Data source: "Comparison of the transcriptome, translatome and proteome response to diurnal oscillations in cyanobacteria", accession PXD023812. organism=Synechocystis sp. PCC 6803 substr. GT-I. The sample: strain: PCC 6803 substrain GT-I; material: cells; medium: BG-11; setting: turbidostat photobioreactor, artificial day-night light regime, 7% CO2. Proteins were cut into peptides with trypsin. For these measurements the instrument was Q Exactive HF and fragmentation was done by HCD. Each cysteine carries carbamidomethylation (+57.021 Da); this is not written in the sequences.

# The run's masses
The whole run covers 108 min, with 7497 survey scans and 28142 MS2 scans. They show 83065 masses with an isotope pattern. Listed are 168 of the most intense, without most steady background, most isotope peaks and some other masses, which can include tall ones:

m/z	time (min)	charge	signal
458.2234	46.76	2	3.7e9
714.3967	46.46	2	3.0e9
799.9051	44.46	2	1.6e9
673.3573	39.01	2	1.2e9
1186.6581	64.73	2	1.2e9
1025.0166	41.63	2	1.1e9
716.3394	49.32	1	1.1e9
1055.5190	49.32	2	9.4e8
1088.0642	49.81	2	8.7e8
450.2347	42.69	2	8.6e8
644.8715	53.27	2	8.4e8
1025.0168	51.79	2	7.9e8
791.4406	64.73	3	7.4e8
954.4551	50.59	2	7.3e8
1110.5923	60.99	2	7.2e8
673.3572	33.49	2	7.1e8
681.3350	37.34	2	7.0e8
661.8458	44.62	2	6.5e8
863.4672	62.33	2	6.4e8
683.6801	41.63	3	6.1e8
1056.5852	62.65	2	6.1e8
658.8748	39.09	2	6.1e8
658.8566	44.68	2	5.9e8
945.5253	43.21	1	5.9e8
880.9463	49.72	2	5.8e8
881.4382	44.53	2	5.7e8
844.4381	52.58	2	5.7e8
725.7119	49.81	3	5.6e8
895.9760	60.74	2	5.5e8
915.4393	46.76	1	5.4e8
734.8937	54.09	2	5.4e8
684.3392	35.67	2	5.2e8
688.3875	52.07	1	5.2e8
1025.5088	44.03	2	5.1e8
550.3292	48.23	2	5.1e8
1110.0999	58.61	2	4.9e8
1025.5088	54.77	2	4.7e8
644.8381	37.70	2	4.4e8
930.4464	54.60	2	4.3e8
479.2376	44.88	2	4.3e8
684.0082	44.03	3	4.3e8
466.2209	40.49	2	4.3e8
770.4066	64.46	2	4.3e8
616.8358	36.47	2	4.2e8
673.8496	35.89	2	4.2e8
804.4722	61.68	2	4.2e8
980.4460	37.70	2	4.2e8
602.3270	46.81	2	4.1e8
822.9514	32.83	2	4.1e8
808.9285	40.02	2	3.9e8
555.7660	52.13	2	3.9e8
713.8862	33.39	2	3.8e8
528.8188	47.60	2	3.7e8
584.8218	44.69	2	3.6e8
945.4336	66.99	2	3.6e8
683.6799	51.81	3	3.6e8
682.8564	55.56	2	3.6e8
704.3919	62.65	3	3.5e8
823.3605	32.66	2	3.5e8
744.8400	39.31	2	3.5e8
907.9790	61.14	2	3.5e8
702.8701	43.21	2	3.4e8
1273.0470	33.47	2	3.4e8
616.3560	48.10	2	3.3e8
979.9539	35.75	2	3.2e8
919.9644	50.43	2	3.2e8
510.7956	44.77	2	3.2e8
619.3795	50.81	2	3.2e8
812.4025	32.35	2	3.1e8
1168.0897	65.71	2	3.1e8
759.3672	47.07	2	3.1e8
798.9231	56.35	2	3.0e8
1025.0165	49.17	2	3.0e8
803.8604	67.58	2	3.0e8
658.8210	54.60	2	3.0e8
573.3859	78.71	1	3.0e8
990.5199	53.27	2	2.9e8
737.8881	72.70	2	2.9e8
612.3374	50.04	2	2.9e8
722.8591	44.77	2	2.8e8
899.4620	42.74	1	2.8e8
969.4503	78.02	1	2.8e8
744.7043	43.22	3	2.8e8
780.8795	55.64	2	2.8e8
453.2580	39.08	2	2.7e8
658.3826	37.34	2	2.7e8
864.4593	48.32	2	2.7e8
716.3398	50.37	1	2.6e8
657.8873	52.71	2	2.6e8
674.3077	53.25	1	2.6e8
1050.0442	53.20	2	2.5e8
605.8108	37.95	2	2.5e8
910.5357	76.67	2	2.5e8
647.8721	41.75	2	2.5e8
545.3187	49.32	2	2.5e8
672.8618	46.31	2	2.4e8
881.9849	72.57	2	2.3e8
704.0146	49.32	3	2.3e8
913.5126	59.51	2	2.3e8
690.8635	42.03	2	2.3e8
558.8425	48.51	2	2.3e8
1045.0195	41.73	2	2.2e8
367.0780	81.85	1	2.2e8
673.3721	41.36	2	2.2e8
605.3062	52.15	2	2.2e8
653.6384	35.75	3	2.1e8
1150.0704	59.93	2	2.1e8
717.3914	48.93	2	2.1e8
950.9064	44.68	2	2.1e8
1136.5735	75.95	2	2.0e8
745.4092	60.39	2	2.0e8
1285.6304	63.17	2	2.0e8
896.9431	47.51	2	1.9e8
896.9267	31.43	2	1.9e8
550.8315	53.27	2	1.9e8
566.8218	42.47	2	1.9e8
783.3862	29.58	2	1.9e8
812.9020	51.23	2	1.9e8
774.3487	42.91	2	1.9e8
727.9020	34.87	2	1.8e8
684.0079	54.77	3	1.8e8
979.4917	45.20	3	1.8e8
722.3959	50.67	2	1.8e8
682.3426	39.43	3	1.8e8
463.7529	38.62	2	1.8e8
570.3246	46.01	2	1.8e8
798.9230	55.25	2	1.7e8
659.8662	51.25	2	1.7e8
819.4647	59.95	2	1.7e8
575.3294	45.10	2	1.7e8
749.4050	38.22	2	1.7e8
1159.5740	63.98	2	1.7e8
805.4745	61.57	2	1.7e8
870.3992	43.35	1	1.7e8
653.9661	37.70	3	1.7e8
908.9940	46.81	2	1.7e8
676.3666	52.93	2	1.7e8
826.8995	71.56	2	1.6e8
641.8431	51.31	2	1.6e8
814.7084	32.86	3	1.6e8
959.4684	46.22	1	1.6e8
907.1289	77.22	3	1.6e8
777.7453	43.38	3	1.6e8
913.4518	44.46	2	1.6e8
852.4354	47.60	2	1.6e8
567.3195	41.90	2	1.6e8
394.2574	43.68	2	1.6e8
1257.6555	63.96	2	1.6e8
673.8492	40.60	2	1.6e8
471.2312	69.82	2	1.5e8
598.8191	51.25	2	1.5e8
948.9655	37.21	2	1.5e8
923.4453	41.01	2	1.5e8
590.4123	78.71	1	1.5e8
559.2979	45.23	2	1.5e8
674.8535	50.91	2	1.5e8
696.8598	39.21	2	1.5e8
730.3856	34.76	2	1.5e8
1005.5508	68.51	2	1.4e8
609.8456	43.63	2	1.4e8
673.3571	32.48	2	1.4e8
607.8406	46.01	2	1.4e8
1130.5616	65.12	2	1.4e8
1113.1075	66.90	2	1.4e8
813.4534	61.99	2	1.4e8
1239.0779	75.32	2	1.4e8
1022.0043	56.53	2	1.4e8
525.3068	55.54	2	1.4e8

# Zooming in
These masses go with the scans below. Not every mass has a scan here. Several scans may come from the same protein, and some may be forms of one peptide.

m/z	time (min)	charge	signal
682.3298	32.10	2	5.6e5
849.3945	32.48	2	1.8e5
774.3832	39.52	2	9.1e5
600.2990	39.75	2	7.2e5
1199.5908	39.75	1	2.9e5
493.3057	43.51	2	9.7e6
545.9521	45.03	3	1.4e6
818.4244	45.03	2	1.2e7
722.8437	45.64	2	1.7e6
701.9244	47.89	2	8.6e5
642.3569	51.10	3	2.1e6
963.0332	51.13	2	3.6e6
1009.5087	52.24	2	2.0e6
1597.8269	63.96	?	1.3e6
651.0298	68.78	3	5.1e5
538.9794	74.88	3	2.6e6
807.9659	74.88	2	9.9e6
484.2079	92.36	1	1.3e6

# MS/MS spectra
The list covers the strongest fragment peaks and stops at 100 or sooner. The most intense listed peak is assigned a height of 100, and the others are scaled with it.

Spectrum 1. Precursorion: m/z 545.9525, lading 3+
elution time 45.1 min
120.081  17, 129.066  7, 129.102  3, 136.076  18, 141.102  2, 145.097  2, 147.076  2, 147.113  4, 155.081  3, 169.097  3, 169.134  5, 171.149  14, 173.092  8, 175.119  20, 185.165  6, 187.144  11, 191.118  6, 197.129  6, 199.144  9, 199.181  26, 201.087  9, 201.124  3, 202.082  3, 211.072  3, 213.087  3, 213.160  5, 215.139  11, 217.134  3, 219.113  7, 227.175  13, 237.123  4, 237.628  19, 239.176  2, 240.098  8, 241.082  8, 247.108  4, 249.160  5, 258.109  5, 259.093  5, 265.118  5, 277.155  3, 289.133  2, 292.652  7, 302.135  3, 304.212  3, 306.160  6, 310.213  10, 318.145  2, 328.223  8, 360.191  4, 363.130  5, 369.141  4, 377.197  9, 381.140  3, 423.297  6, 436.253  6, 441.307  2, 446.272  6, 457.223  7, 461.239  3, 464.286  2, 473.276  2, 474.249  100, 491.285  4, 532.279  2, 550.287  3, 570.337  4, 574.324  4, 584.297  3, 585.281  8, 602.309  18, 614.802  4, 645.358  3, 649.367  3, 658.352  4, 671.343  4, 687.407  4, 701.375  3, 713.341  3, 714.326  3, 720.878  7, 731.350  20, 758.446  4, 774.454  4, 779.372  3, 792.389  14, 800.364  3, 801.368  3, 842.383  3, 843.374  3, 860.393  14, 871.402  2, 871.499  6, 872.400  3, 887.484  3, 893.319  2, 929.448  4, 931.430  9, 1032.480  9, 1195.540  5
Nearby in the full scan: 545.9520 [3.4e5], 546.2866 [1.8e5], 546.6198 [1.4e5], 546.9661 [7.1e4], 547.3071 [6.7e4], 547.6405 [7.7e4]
Fragment matches:
mz,ion
175.119,y1
306.160,y2
377.197,y3
474.249,y4
237.628,y4 2+
602.309,y5
731.350,y6
860.393,y7
931.430,y8
1032.480,y9
1195.540,y10
227.175,b2
328.223,b3
441.307,b4
289.133,y2-NH3
457.223,y4-NH3
585.281,y5-NH3
713.341,y6-H2O
714.326,y6-NH3
842.383,y7-H2O
843.374,y7-NH3
310.213,b3-H2O
423.297,b4-H2O
687.407,b6-H2O
758.446,b7-H2O
887.484,b8-H2O
199.181,a2
141.102,PA-CO internal
145.097,TA-CO internal
155.081,TA-H2O internal
169.097,PA internal
173.092,TA internal
187.144,LT-CO internal
197.129,LT-H2O internal
201.087,AE internal
215.139,LT internal
237.123,YT-CO internal
240.098,EQ-H2O internal
241.082,EE-H2O internal
247.108,YT-H2O internal
249.160,LY-CO internal
258.109,EQ internal
259.093,EE internal
265.118,YT internal
277.155,LY internal
302.135,TAE internal
491.285,LTLY internal
136.076,imm(Y)
Peptide call: ILTLYTAEEQPAMR 99%
From: Twitching mobility protein (pilT, P74349)

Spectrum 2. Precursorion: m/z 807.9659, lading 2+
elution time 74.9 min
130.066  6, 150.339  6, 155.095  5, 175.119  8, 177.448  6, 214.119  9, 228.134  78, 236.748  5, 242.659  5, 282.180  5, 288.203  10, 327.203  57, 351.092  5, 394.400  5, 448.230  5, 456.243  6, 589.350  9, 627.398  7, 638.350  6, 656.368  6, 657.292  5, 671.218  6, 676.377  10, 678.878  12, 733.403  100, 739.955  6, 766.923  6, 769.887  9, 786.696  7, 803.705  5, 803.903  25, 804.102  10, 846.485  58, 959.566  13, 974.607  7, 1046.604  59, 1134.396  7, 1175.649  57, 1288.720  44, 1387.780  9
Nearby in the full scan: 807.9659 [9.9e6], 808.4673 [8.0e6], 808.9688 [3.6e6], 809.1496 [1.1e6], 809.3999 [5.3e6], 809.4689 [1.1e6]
Fragment matches:
mz,ion
175.119,y1
288.203,y2
589.350,y5
676.377,y6
733.403,y7
846.485,y8
959.566,y9
1046.604,y10
1175.649,y11
1288.720,y12
228.134,b2
327.203,b3
656.368,b6
638.350,b6-H2O
214.119,NV internal
456.243,NVLE internal
Peptide call: INVLESLLGSAMVLR 99%
From: Twitching mobility protein (pilT, P74349)

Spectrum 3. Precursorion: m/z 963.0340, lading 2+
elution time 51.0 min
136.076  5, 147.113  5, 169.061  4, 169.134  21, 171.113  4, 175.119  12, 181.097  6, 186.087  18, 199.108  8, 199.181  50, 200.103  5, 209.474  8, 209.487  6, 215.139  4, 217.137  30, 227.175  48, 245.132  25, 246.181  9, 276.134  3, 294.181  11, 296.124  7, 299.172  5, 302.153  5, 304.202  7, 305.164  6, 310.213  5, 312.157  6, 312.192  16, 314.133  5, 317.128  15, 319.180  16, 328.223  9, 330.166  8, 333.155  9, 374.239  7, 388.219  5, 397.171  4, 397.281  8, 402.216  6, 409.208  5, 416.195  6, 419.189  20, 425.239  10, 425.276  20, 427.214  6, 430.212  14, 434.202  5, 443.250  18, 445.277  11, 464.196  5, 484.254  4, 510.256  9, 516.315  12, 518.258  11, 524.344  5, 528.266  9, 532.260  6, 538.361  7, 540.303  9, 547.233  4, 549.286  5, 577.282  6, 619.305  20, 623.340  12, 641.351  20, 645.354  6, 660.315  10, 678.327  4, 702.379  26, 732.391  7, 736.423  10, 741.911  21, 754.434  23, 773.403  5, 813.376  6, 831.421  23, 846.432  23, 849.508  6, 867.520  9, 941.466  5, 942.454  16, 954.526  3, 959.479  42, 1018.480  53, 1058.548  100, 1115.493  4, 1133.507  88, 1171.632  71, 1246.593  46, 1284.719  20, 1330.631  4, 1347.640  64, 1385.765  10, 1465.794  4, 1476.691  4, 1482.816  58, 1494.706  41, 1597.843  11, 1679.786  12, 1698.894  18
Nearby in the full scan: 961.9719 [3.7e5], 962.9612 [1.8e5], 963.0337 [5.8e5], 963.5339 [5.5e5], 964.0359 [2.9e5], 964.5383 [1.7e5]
Fragment matches:
mz,ion
147.113,y1
246.181,y2
374.239,y3
445.277,y4
516.315,y5
645.354,y6
702.379,y7
831.421,y8
959.479,y9
1058.548,y10
1171.632,y11
1284.719,y12
1385.765,y13
1482.816,y14
741.911,y14 2+
1597.843,y15
1698.894,y16
227.175,b2
328.223,b3
443.250,b4
540.303,b5
641.351,b6
754.434,b7
867.520,b8
941.466,y9-H2O
942.454,y9-NH3
1465.794,y14-NH3
310.213,b3-H2O
425.239,b4-H2O
623.340,b6-H2O
736.423,b7-H2O
849.508,b8-H2O
199.181,a2
954.526,parent-NH3 2+
171.113,PT-CO internal
181.097,PT-H2O internal
199.108,PT internal
200.103,AQ internal
215.139,LT internal
294.181,PTL-H2O internal
296.124,TDP-H2O internal
299.172,AQV internal
312.157,LTD-H2O internal
312.192,PTL internal
314.133,TDP internal
330.166,LTD internal
425.276,PTLI internal
524.344,PTLIV internal
Peptide call: ILTDPTLIVQEGEAAQVK 99%
From: General secretion pathway protein D (gspD, P74189)

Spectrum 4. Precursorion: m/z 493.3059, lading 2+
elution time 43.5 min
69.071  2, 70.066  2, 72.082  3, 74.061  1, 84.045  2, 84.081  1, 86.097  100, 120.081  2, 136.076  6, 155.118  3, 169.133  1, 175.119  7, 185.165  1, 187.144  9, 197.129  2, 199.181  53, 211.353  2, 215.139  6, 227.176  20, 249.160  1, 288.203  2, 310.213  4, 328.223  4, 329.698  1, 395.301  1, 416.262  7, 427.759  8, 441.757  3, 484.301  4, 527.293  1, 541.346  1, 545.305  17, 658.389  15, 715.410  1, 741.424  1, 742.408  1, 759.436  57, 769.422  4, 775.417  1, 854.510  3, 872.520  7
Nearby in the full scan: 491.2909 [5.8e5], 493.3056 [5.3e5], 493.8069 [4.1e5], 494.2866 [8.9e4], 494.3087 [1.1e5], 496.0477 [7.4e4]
Fragment matches:
mz,ion
175.119,y1
288.203,y2
416.262,y3
545.305,y4
658.389,y5
329.698,y5 2+
759.436,y6
872.520,y7
227.176,b2
328.223,b3
527.293,y4-H2O
741.424,y6-H2O
742.408,y6-NH3
854.510,y7-H2O
427.759,y7-H2O 2+
310.213,b3-H2O
199.181,a2
484.301,parent-H2O 2+
187.144,LT-CO internal
197.129,LT-H2O internal
215.139,LT internal
74.061,imm(T)
84.045,imm(E-H2O)
86.097,imm(L/I)
Peptide call: ILTLEQLR 99%
From: Twitching mobility protein (pilT, P74349)

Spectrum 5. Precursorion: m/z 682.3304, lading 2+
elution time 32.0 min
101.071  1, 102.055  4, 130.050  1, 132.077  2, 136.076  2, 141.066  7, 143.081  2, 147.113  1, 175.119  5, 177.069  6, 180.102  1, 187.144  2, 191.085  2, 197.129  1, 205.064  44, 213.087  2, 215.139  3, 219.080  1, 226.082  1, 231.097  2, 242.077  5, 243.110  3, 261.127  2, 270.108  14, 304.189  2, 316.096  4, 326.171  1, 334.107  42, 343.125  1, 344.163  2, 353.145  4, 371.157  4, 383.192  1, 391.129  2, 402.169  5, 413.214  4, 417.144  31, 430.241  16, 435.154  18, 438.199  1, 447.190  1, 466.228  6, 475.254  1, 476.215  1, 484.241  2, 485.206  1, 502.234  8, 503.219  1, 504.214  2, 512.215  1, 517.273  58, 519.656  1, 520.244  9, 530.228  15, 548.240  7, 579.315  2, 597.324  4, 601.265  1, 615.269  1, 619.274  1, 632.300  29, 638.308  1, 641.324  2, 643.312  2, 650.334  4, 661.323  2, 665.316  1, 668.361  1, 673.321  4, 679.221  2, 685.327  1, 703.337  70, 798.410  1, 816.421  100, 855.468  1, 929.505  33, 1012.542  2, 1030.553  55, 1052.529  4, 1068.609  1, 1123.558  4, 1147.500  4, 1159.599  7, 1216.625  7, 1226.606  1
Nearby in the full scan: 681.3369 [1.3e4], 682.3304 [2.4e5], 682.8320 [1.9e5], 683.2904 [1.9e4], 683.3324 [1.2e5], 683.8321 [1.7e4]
Fragment matches:
mz,ion
175.119,y1
430.241,y4
517.273,y5
632.300,y6
703.337,y7
816.421,y8
929.505,y9
1030.553,y10
1159.599,y11
1216.625,y12
205.064,b2
334.107,b3
435.154,b4
548.240,b5
661.323,b6
413.214,y4-NH3
615.269,y6-NH3
685.327,y7-H2O
798.410,y8-H2O
1012.542,y10-H2O
141.066,b2-CH4SO
270.108,b3-CH4SO
316.096,b3-H2O
371.157,b4-CH4SO
417.144,b4-H2O
484.241,b5-CH4SO
530.228,b5-H2O
597.324,b6-CH4SO
643.312,b6-H2O
668.361,b7-CH4SO
177.069,a2
520.244,a5
650.334,parent-CH4SO 2+
673.321,parent-H2O 2+
187.144,TI-CO internal
197.129,TI-H2O internal
213.087,ET-H2O internal
215.139,TI internal
231.097,ET internal
102.055,imm(E)
Peptide call: M(+15.99)GETILADSPGTR 99%
From: Slr0619 protein (slr0619, Q55861)

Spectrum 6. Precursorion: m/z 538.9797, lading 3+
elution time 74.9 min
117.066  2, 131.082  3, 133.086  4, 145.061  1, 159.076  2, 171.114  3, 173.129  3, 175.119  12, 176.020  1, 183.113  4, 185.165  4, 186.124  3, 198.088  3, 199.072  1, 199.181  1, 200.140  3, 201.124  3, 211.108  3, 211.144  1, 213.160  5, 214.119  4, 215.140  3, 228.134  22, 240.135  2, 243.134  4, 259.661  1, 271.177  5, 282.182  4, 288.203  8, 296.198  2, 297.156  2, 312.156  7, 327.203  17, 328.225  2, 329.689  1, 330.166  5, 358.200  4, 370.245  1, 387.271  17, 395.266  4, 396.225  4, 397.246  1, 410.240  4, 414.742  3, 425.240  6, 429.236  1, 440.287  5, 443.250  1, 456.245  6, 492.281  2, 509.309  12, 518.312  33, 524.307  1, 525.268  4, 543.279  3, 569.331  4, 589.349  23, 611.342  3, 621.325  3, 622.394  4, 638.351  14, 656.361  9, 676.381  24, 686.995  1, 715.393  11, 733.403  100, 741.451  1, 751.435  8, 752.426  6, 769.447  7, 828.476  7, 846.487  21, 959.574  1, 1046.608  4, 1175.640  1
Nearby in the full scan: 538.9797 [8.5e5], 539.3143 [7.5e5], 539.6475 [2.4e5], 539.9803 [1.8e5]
The same neutral mass as scan 2, at another charge and at about the same time. Recurring here: that scan's y2, y5, y6, y7, y8, y9, y10 and y11.
Fragment matches:
mz,ion
175.119,y1
288.203,y2
387.271,y3
518.312,y4
259.661,y4 2+
589.349,y5
676.381,y6
733.403,y7
846.487,y8
959.574,y9
1046.608,y10
1175.640,y11
228.134,b2
327.203,b3
440.287,b4
569.331,b5
656.361,b6
769.447,b7
271.177,y2-NH3
370.245,y3-NH3
329.689,y6-H2O 2+
715.393,y7-H2O
358.200,y7-H2O 2+
828.476,y8-H2O
414.742,y8-H2O 2+
211.108,b2-NH3
638.351,b6-H2O
752.426,b7-NH3
200.140,a2
741.451,a7
117.066,GS-CO internal
131.082,SA-CO internal
145.061,GS internal
159.076,SA internal
171.114,LG internal
173.129,SL-CO internal
183.113,SL-H2O internal
185.165,VL-CO internal
186.124,NV-CO internal
201.124,SL internal
213.160,VL internal
214.119,NV internal
215.140,LE-CO internal
243.134,LE internal
312.156,LES-H2O internal
330.166,LES internal
429.236,VLES internal
443.250,LESL internal
456.245,NVLE internal
Peptide call: INVLESLLGSAMVLR 99%
From: Twitching mobility protein (pilT, P74349)

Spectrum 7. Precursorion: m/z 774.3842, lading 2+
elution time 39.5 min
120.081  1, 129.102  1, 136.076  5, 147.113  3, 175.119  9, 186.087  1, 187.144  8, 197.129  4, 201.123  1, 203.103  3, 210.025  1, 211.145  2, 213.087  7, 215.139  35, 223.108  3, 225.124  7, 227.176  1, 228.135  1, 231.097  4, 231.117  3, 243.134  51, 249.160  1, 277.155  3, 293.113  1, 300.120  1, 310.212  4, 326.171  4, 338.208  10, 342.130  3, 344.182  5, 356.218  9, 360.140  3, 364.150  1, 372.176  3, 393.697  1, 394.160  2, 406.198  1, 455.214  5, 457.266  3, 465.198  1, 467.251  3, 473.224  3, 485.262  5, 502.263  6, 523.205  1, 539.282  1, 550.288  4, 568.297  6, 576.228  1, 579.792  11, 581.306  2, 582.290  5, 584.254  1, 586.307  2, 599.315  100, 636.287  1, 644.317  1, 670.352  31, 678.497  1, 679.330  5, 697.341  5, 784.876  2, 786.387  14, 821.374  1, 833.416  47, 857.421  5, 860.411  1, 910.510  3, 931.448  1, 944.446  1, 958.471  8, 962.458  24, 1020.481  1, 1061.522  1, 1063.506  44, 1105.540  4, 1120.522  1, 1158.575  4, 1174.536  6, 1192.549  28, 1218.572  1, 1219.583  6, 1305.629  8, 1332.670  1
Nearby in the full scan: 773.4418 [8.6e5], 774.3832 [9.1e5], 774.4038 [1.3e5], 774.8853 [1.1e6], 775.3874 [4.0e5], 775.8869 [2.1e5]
Fragment matches:
mz,ion
175.119,y1
502.263,y4
599.315,y5
670.352,y6
833.416,y7
962.458,y8
1063.506,y9
1192.549,y10
1305.629,y11
243.134,b2
356.218,b3
485.262,b4
586.307,b5
581.306,y5-H2O
582.290,y5-NH3
944.446,y8-H2O
473.224,y8-NH3 2+
1174.536,y10-H2O
644.317,y11-H2O 2+
225.124,b2-H2O
338.208,b3-H2O
467.251,b4-H2O
568.297,b5-H2O
697.341,b6-H2O
860.411,b7-H2O
931.448,b8-H2O
215.139,a2
457.266,a4
203.103,ET-CO internal
213.087,ET-H2O internal
227.176,LL internal
231.097,ET internal
293.113,EY internal
326.171,LET-H2O internal
342.130,ETE-H2O internal
344.182,LET internal
360.140,ETE internal
364.150,EYA internal
394.160,TEY internal
465.198,TEYA internal
523.205,ETEY internal
136.076,imm(Y)
Peptide call: ELLETEYAPPTER 99%
From: Diadenylate cyclase (dacA, Q55483)

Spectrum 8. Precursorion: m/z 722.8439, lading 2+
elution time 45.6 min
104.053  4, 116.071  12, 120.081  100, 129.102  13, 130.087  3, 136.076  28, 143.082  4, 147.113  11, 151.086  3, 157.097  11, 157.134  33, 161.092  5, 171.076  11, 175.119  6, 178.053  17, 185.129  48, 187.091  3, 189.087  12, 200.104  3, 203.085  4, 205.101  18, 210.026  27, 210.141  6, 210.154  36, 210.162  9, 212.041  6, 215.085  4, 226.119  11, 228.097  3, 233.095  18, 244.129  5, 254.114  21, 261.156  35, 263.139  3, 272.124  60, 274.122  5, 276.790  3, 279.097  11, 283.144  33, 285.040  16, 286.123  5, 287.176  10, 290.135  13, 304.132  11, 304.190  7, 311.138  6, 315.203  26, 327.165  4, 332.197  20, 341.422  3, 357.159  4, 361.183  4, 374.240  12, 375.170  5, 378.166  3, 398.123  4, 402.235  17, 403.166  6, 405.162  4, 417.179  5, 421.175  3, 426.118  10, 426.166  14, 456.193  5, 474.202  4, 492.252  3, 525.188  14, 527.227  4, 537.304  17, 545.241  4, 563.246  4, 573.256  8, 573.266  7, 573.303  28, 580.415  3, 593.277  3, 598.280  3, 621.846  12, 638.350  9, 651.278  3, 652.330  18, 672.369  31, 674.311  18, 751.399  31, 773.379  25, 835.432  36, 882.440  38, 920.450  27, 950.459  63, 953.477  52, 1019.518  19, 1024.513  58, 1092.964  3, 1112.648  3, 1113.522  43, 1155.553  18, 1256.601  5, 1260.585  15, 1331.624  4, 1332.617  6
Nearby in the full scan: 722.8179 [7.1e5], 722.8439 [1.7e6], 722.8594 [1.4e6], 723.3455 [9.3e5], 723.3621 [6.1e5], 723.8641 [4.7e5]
Fragment matches:
mz,ion
147.113,y1
261.156,y2
374.240,y3
537.304,y4
652.330,y5
751.399,y6
882.440,y7
953.477,y8
1024.513,y9
1155.553,y10
1256.601,y11
189.087,b2
290.135,b3
421.175,b4
563.246,b6
129.102,y1-H2O
130.087,y1-NH3
244.129,y2-NH3
171.076,b2-H2O
272.124,b3-H2O
403.166,b4-H2O
474.202,b5-H2O
545.241,b6-H2O
161.092,a2
274.122,MAA internal
286.123,TMA-H2O internal
304.132,TMA internal
375.170,TMAA internal
378.166,VDY internal
405.162,MAAM internal
417.179,AMVD internal
104.053,imm(M)
136.076,imm(Y)
Peptide call: STTMAAMVDYINK 99%
From: Twitching mobility protein (pilT, P74349)
Probable co-eluting peptide: LAFYDYVGNSPAK (2+), giving b2 185.129, y3 315.203, b3 332.197, y4 402.235, y6 573.303, y7 672.369, y8 835.432, y9 950.459, y10 1113.522, y11 1260.585, y12 1331.624

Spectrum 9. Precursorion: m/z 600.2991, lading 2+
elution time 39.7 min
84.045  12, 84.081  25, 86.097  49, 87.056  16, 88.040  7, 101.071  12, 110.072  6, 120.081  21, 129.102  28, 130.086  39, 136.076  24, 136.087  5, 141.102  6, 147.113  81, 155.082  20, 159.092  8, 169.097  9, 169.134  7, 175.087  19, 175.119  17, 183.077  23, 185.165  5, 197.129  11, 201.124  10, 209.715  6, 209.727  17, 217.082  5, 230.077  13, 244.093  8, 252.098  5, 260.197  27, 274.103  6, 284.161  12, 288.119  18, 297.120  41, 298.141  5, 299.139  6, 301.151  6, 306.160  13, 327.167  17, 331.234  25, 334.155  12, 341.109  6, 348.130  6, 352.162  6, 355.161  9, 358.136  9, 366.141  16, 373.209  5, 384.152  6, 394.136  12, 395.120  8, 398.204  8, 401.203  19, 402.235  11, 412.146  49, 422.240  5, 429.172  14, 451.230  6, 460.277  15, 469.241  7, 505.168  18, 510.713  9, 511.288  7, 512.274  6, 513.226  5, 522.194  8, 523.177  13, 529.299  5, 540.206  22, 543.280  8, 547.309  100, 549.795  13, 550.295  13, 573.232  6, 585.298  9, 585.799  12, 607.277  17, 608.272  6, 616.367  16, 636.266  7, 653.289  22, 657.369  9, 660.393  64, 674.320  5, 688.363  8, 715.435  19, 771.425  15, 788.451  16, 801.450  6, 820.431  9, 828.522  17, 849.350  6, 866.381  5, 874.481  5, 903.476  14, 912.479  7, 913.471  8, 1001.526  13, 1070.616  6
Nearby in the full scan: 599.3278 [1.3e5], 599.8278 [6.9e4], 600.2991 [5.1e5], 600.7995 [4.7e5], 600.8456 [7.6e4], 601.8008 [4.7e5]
Fragment matches:
mz,ion
147.113,y1
260.197,y2
331.234,y3
460.277,y4
547.309,y5
660.393,y6
788.451,y7
903.476,y8
183.077,b2
297.120,b3
412.146,b4
540.206,b5
653.289,b6
129.102,y1-H2O
130.086,y1-NH3
529.299,y5-H2O
771.425,y7-NH3
394.136,b4-H2O
395.120,b4-NH3
522.194,b5-H2O
523.177,b5-NH3
636.266,b6-NH3
84.045,a1
155.082,a2
384.152,a4
201.124,LS internal
230.077,ND internal
244.093,DQ internal
288.119,SEA internal
358.136,NDQ internal
401.203,LSEA internal
429.172,ANDQ internal
84.081,imm(K-NH3)
86.097,imm(L/I)
87.056,imm(N)
88.040,imm(D)
101.071,imm(Q)
Peptide call: (-17.03)-QANDQLSEAIK 99%
From: Slr0619 protein (slr0619, Q55861)
Probable co-eluting peptide: ESGVLVTIGPTK (2+), giving b2 217.082, b3 274.103, y4 402.235, y6 616.367, y7 715.435, y8 828.522

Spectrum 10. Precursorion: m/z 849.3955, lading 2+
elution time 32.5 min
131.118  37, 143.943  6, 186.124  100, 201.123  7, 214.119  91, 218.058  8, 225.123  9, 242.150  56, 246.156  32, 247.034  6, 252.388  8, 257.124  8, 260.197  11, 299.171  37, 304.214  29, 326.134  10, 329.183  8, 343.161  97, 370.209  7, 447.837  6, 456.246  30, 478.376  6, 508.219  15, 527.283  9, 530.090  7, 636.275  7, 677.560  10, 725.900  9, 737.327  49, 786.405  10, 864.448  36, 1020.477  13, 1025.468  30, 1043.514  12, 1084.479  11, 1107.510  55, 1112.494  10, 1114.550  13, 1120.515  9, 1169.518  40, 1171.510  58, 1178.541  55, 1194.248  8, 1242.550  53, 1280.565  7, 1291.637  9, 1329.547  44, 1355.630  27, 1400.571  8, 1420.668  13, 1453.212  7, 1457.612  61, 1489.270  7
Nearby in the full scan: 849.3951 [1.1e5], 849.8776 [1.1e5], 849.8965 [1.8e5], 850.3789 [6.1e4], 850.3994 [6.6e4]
Fragment matches:
mz,ion
246.156,y2
508.219,y4
636.275,y5
737.327,y6
1084.479,y9
1171.510,y10
1242.550,y11
1355.630,y12
214.119,b2
343.161,b3
456.246,b4
527.283,b5
1020.477,y9-CH4SO
1107.510,y10-CH4SO
1178.541,y11-CH4SO
1291.637,y12-CH4SO
1420.668,y13-CH4SO
326.134,b3-NH3
186.124,a2
Peptide call: NVELASSM(+15.99)ITQM(+15.99)DAR 99%
From: General secretion pathway protein D (gspD, P74189)

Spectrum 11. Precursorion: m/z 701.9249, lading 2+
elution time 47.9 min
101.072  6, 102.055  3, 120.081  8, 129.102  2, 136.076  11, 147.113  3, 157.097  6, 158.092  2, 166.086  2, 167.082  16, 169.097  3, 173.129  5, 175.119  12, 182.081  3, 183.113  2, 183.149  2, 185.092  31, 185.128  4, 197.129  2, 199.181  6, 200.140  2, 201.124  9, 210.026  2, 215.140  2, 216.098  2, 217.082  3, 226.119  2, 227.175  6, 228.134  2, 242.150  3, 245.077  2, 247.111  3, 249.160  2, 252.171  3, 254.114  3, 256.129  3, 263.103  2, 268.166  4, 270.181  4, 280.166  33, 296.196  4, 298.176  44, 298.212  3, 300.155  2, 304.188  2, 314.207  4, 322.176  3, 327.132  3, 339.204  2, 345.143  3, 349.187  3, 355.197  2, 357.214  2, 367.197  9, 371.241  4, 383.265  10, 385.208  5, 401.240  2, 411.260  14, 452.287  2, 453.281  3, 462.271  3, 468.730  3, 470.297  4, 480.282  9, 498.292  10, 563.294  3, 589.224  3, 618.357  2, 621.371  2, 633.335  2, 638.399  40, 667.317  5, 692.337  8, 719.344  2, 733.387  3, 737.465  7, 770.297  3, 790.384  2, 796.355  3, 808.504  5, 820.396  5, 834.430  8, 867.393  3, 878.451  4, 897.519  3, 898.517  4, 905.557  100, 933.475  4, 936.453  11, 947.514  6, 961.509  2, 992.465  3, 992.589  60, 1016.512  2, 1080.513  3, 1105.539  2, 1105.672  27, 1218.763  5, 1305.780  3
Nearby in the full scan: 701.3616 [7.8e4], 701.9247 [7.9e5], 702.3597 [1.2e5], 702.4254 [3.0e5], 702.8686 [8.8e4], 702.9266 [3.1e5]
Fragment matches:
mz,ion
175.119,y1
371.241,y3
638.399,y6
737.465,y7
808.504,y8
905.557,y9
453.281,y9 2+
992.589,y10
1105.672,y11
1218.763,y12
1305.780,y13
185.092,b2
298.176,b3
411.260,b4
498.292,b5
158.092,y1-NH3
621.371,y6-NH3
167.082,b2-H2O
280.166,b3-H2O
480.282,b5-H2O
157.097,a2
270.181,a3
383.265,a4
470.297,a5
169.097,PA internal
173.129,SI-CO internal
183.113,SI-H2O internal
197.129,VP internal
199.181,IL-CO internal
201.124,SI internal
227.175,IL internal
256.129,SPA internal
268.166,PAV internal
296.196,VPV internal
314.207,SIL internal
355.197,SPAV internal
401.240,SILS internal
Peptide call: PSILSPAVPVAPVR 99%
From: General secretion pathway protein D (gspD, P74189)

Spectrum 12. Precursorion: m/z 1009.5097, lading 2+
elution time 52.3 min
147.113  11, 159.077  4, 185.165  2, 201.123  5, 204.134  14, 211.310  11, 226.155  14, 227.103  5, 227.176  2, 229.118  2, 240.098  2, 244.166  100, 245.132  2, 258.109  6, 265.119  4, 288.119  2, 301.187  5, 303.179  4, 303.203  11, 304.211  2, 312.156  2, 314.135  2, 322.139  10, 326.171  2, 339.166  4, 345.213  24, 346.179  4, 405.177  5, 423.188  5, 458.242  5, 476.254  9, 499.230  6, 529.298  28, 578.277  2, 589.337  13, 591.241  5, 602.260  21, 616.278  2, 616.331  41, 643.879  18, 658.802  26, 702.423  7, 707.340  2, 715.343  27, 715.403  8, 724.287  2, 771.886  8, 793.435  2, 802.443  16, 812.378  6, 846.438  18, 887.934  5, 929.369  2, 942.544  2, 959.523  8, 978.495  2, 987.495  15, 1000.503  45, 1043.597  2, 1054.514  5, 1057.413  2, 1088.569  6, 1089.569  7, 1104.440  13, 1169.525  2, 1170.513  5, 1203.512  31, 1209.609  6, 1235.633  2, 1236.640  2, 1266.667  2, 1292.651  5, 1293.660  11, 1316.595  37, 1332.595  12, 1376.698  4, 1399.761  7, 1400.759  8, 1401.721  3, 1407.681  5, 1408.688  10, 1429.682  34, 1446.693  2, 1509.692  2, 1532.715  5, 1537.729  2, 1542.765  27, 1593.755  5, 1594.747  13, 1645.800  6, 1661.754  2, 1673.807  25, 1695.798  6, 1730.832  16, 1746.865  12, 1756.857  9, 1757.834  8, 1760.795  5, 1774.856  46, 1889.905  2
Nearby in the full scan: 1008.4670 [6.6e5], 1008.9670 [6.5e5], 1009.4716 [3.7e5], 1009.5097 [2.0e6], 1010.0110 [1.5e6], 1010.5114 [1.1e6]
Fragment matches:
mz,ion
147.113,y1
244.166,y2
345.213,y3
476.254,y4
589.337,y5
702.423,y6
643.879,y11 2+
802.443,y14 2+
1104.440,b10
1203.512,b11
602.260,b11 2+
1316.595,b12
658.802,b12 2+
1429.682,b13
715.343,b13 2+
1542.765,b14
771.886,b14 2+
1673.807,b15
1774.856,b16
887.934,b16 2+
226.155,y2-H2O
458.242,y4-H2O
793.435,y14-H2O 2+
1756.857,b16-H2O
1757.834,b16-NH3
1645.800,a15
1746.865,a16
1000.503,parent-H2O 2+
201.123,EV-CO internal
227.176,II internal
229.118,EV internal
245.132,LM internal
346.179,LMT internal
Peptide call: (-17.03)-QSTDTTDRSEVIILMTPK 99%
From: General secretion pathway protein D (gspD, P74189)

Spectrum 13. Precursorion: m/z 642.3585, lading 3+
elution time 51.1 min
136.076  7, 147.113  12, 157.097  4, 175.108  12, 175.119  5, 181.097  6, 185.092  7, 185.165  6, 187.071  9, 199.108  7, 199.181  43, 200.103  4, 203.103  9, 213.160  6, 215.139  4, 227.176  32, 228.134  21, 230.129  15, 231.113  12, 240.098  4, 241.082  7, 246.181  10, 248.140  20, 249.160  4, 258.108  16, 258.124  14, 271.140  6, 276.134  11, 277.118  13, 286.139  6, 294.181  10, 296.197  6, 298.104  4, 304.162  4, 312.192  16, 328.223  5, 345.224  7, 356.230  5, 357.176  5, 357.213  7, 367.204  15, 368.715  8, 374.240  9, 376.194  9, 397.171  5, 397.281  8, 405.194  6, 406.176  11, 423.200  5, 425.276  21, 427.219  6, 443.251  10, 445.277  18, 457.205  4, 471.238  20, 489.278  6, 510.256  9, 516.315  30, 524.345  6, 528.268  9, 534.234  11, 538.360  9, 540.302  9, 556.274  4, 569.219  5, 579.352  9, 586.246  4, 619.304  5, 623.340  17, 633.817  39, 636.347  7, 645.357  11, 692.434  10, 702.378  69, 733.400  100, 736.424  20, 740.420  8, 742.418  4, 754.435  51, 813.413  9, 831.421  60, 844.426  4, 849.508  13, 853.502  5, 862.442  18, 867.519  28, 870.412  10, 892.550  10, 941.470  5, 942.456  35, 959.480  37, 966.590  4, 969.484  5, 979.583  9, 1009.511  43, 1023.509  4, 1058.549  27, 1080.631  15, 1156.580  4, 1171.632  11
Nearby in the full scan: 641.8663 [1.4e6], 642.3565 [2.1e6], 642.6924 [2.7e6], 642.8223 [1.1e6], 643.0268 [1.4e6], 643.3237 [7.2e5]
Same neutral mass as scan 3, in a different charge state and at about the same time. Shared peaks include scan 3's y4, y5, y6, y7, y8, y9, y10 and y11.
Fragment matches:
mz,ion
147.113,y1
246.181,y2
374.240,y3
445.277,y4
516.315,y5
645.357,y6
702.378,y7
831.421,y8
959.480,y9
1058.549,y10
1171.632,y11
227.176,b2
328.223,b3
443.251,b4
540.302,b5
754.435,b7
867.519,b8
966.590,b9
356.230,y3-H2O
357.213,y3-NH3
813.413,y8-H2O
941.470,y9-H2O
942.456,y9-NH3
471.238,y9-H2O 2+
733.400,y14-NH3 2+
623.340,b6-H2O
736.424,b7-H2O
849.508,b8-H2O
199.181,a2
181.097,PT-H2O internal
185.165,IV-CO internal
187.071,EG internal
199.108,PT internal
200.103,AQ internal
213.160,IV internal
215.139,LT internal
228.134,VQ internal
240.098,QE-H2O internal
258.108,QE internal
271.140,AAQ internal
294.181,PTL-H2O internal
312.192,PTL internal
357.176,VQE internal
425.276,PTLI internal
427.219,LTDP internal
524.345,PTLIV internal
Peptide call: ILTDPTLIVQEGEAAQVK 99%
From: General secretion pathway protein D (gspD, P74189)
Probable co-eluting peptide: QFFEPFINSR (2+), giving y1 175.119, b2 276.134, y3 376.194, b3 423.200, y4 489.278, y5 636.347, y7 862.442, y8 1009.511, y9 1156.580

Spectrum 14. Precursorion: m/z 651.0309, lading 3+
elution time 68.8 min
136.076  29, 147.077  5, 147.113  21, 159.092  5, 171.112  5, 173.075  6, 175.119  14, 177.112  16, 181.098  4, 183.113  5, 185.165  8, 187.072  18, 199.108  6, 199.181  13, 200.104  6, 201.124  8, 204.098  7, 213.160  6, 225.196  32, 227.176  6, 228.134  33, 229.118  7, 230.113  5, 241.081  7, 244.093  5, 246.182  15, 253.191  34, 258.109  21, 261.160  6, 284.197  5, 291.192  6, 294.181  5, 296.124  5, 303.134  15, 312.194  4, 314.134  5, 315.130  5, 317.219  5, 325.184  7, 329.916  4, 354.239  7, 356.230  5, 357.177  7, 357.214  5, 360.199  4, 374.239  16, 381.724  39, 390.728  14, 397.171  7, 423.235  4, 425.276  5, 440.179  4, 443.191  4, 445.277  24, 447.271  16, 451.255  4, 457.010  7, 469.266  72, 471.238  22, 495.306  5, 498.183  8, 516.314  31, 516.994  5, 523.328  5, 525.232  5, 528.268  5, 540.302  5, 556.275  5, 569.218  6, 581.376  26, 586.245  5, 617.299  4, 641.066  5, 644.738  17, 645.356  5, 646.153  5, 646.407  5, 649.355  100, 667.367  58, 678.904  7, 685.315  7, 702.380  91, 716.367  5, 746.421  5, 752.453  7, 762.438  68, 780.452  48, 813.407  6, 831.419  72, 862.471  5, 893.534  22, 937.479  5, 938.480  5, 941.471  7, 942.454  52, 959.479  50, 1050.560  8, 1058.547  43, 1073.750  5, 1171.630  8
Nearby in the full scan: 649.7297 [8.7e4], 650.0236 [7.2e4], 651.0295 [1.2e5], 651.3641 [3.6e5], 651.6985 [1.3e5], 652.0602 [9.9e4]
Relative to scan 13, this peptide measures about 26.02 Da heavier. Shared peaks include that scan's y4, y5, y6, y7, y8, y9, y10 and y11. Moved by the same mass: that scan's b2 to 253.191, b3 to 354.239, b4 to 469.266, b7 to 780.452, b8 to 893.534.
Fragment matches:
mz,ion
147.113,y1
246.182,y2
374.239,y3
445.277,y4
516.314,y5
645.356,y6
702.380,y7
831.419,y8
959.479,y9
1058.547,y10
1171.630,y11
253.191,b2
354.239,b3
469.266,b4
667.367,b6
780.452,b7
893.534,b8
356.230,y3-H2O
357.214,y3-NH3
813.407,y8-H2O
941.471,y9-H2O
942.454,y9-NH3
471.238,y9-H2O 2+
451.255,b4-H2O
649.355,b6-H2O
762.438,b7-H2O
225.196,a2
752.453,a7
171.112,PT-CO internal
181.098,PT-H2O internal
185.165,IV-CO internal
187.072,EG internal
199.108,PT internal
199.181,LI-CO internal
200.104,AQ internal
213.160,IV internal
227.176,LI internal
228.134,VQ internal
230.113,QE-CO internal
258.109,QE internal
294.181,PTL-H2O internal
296.124,TDP-H2O internal
312.194,PTL internal
314.134,TDP internal
315.130,QEG internal
357.177,VQE internal
425.276,PTLI internal
Peptide call: (+26.02)-ILTDPTLIVQEGEAAQVK 85%
From: General secretion pathway protein D (gspD, P74189)

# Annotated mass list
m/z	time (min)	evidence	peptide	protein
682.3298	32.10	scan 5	M(+15.99)GETILADSPGTR	Slr0619 protein (Q55861)
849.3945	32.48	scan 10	NVELASSM(+15.99)ITQM(+15.99)DAR	gspD
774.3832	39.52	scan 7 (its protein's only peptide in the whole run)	ELLETEYAPPTER	dacA (rests on one peptide)
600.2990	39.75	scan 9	(-17.03)-QANDQLSEAIK	Slr0619 protein (Q55861)
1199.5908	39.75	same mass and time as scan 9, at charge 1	(-17.03)-QANDQLSEAIK	Slr0619 protein (Q55861)
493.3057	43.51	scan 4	ILTLEQLR	pilT
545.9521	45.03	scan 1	ILTLYTAEEQPAMR	pilT
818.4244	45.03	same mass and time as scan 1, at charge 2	ILTLYTAEEQPAMR	pilT
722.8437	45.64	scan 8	STTMAAMVDYINK	pilT
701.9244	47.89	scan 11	PSILSPAVPVAPVR	gspD
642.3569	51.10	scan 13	ILTDPTLIVQEGEAAQVK	gspD
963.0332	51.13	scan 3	ILTDPTLIVQEGEAAQVK	gspD
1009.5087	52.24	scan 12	(-17.03)-QSTDTTDRSEVIILMTPK	gspD
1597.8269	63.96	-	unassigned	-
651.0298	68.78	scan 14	(+26.02)-ILTDPTLIVQEGEAAQVK	gspD
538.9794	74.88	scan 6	INVLESLLGSAMVLR	pilT
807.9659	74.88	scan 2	INVLESLLGSAMVLR	pilT
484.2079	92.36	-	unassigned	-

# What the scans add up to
- Scans 1, 2, 4, 6 and 8: 4 peptides of Twitching mobility protein (pilT, P74349). These scans cover residues 159-173, 179-186, 213-225 and 316-329 of its 428 residues.
- Scans 3, 10, 11, 12, 13 and 14: 4 peptides of General secretion pathway protein D (gspD, P74189). These scans cover residues 170-183, 408-422, 588-605 and 733-750 of its 785 residues.
- Scans 5 and 9: 2 peptides of Slr0619 protein (slr0619, Q55861). These scans cover residues 37-49 and 97-107 of its 348 residues.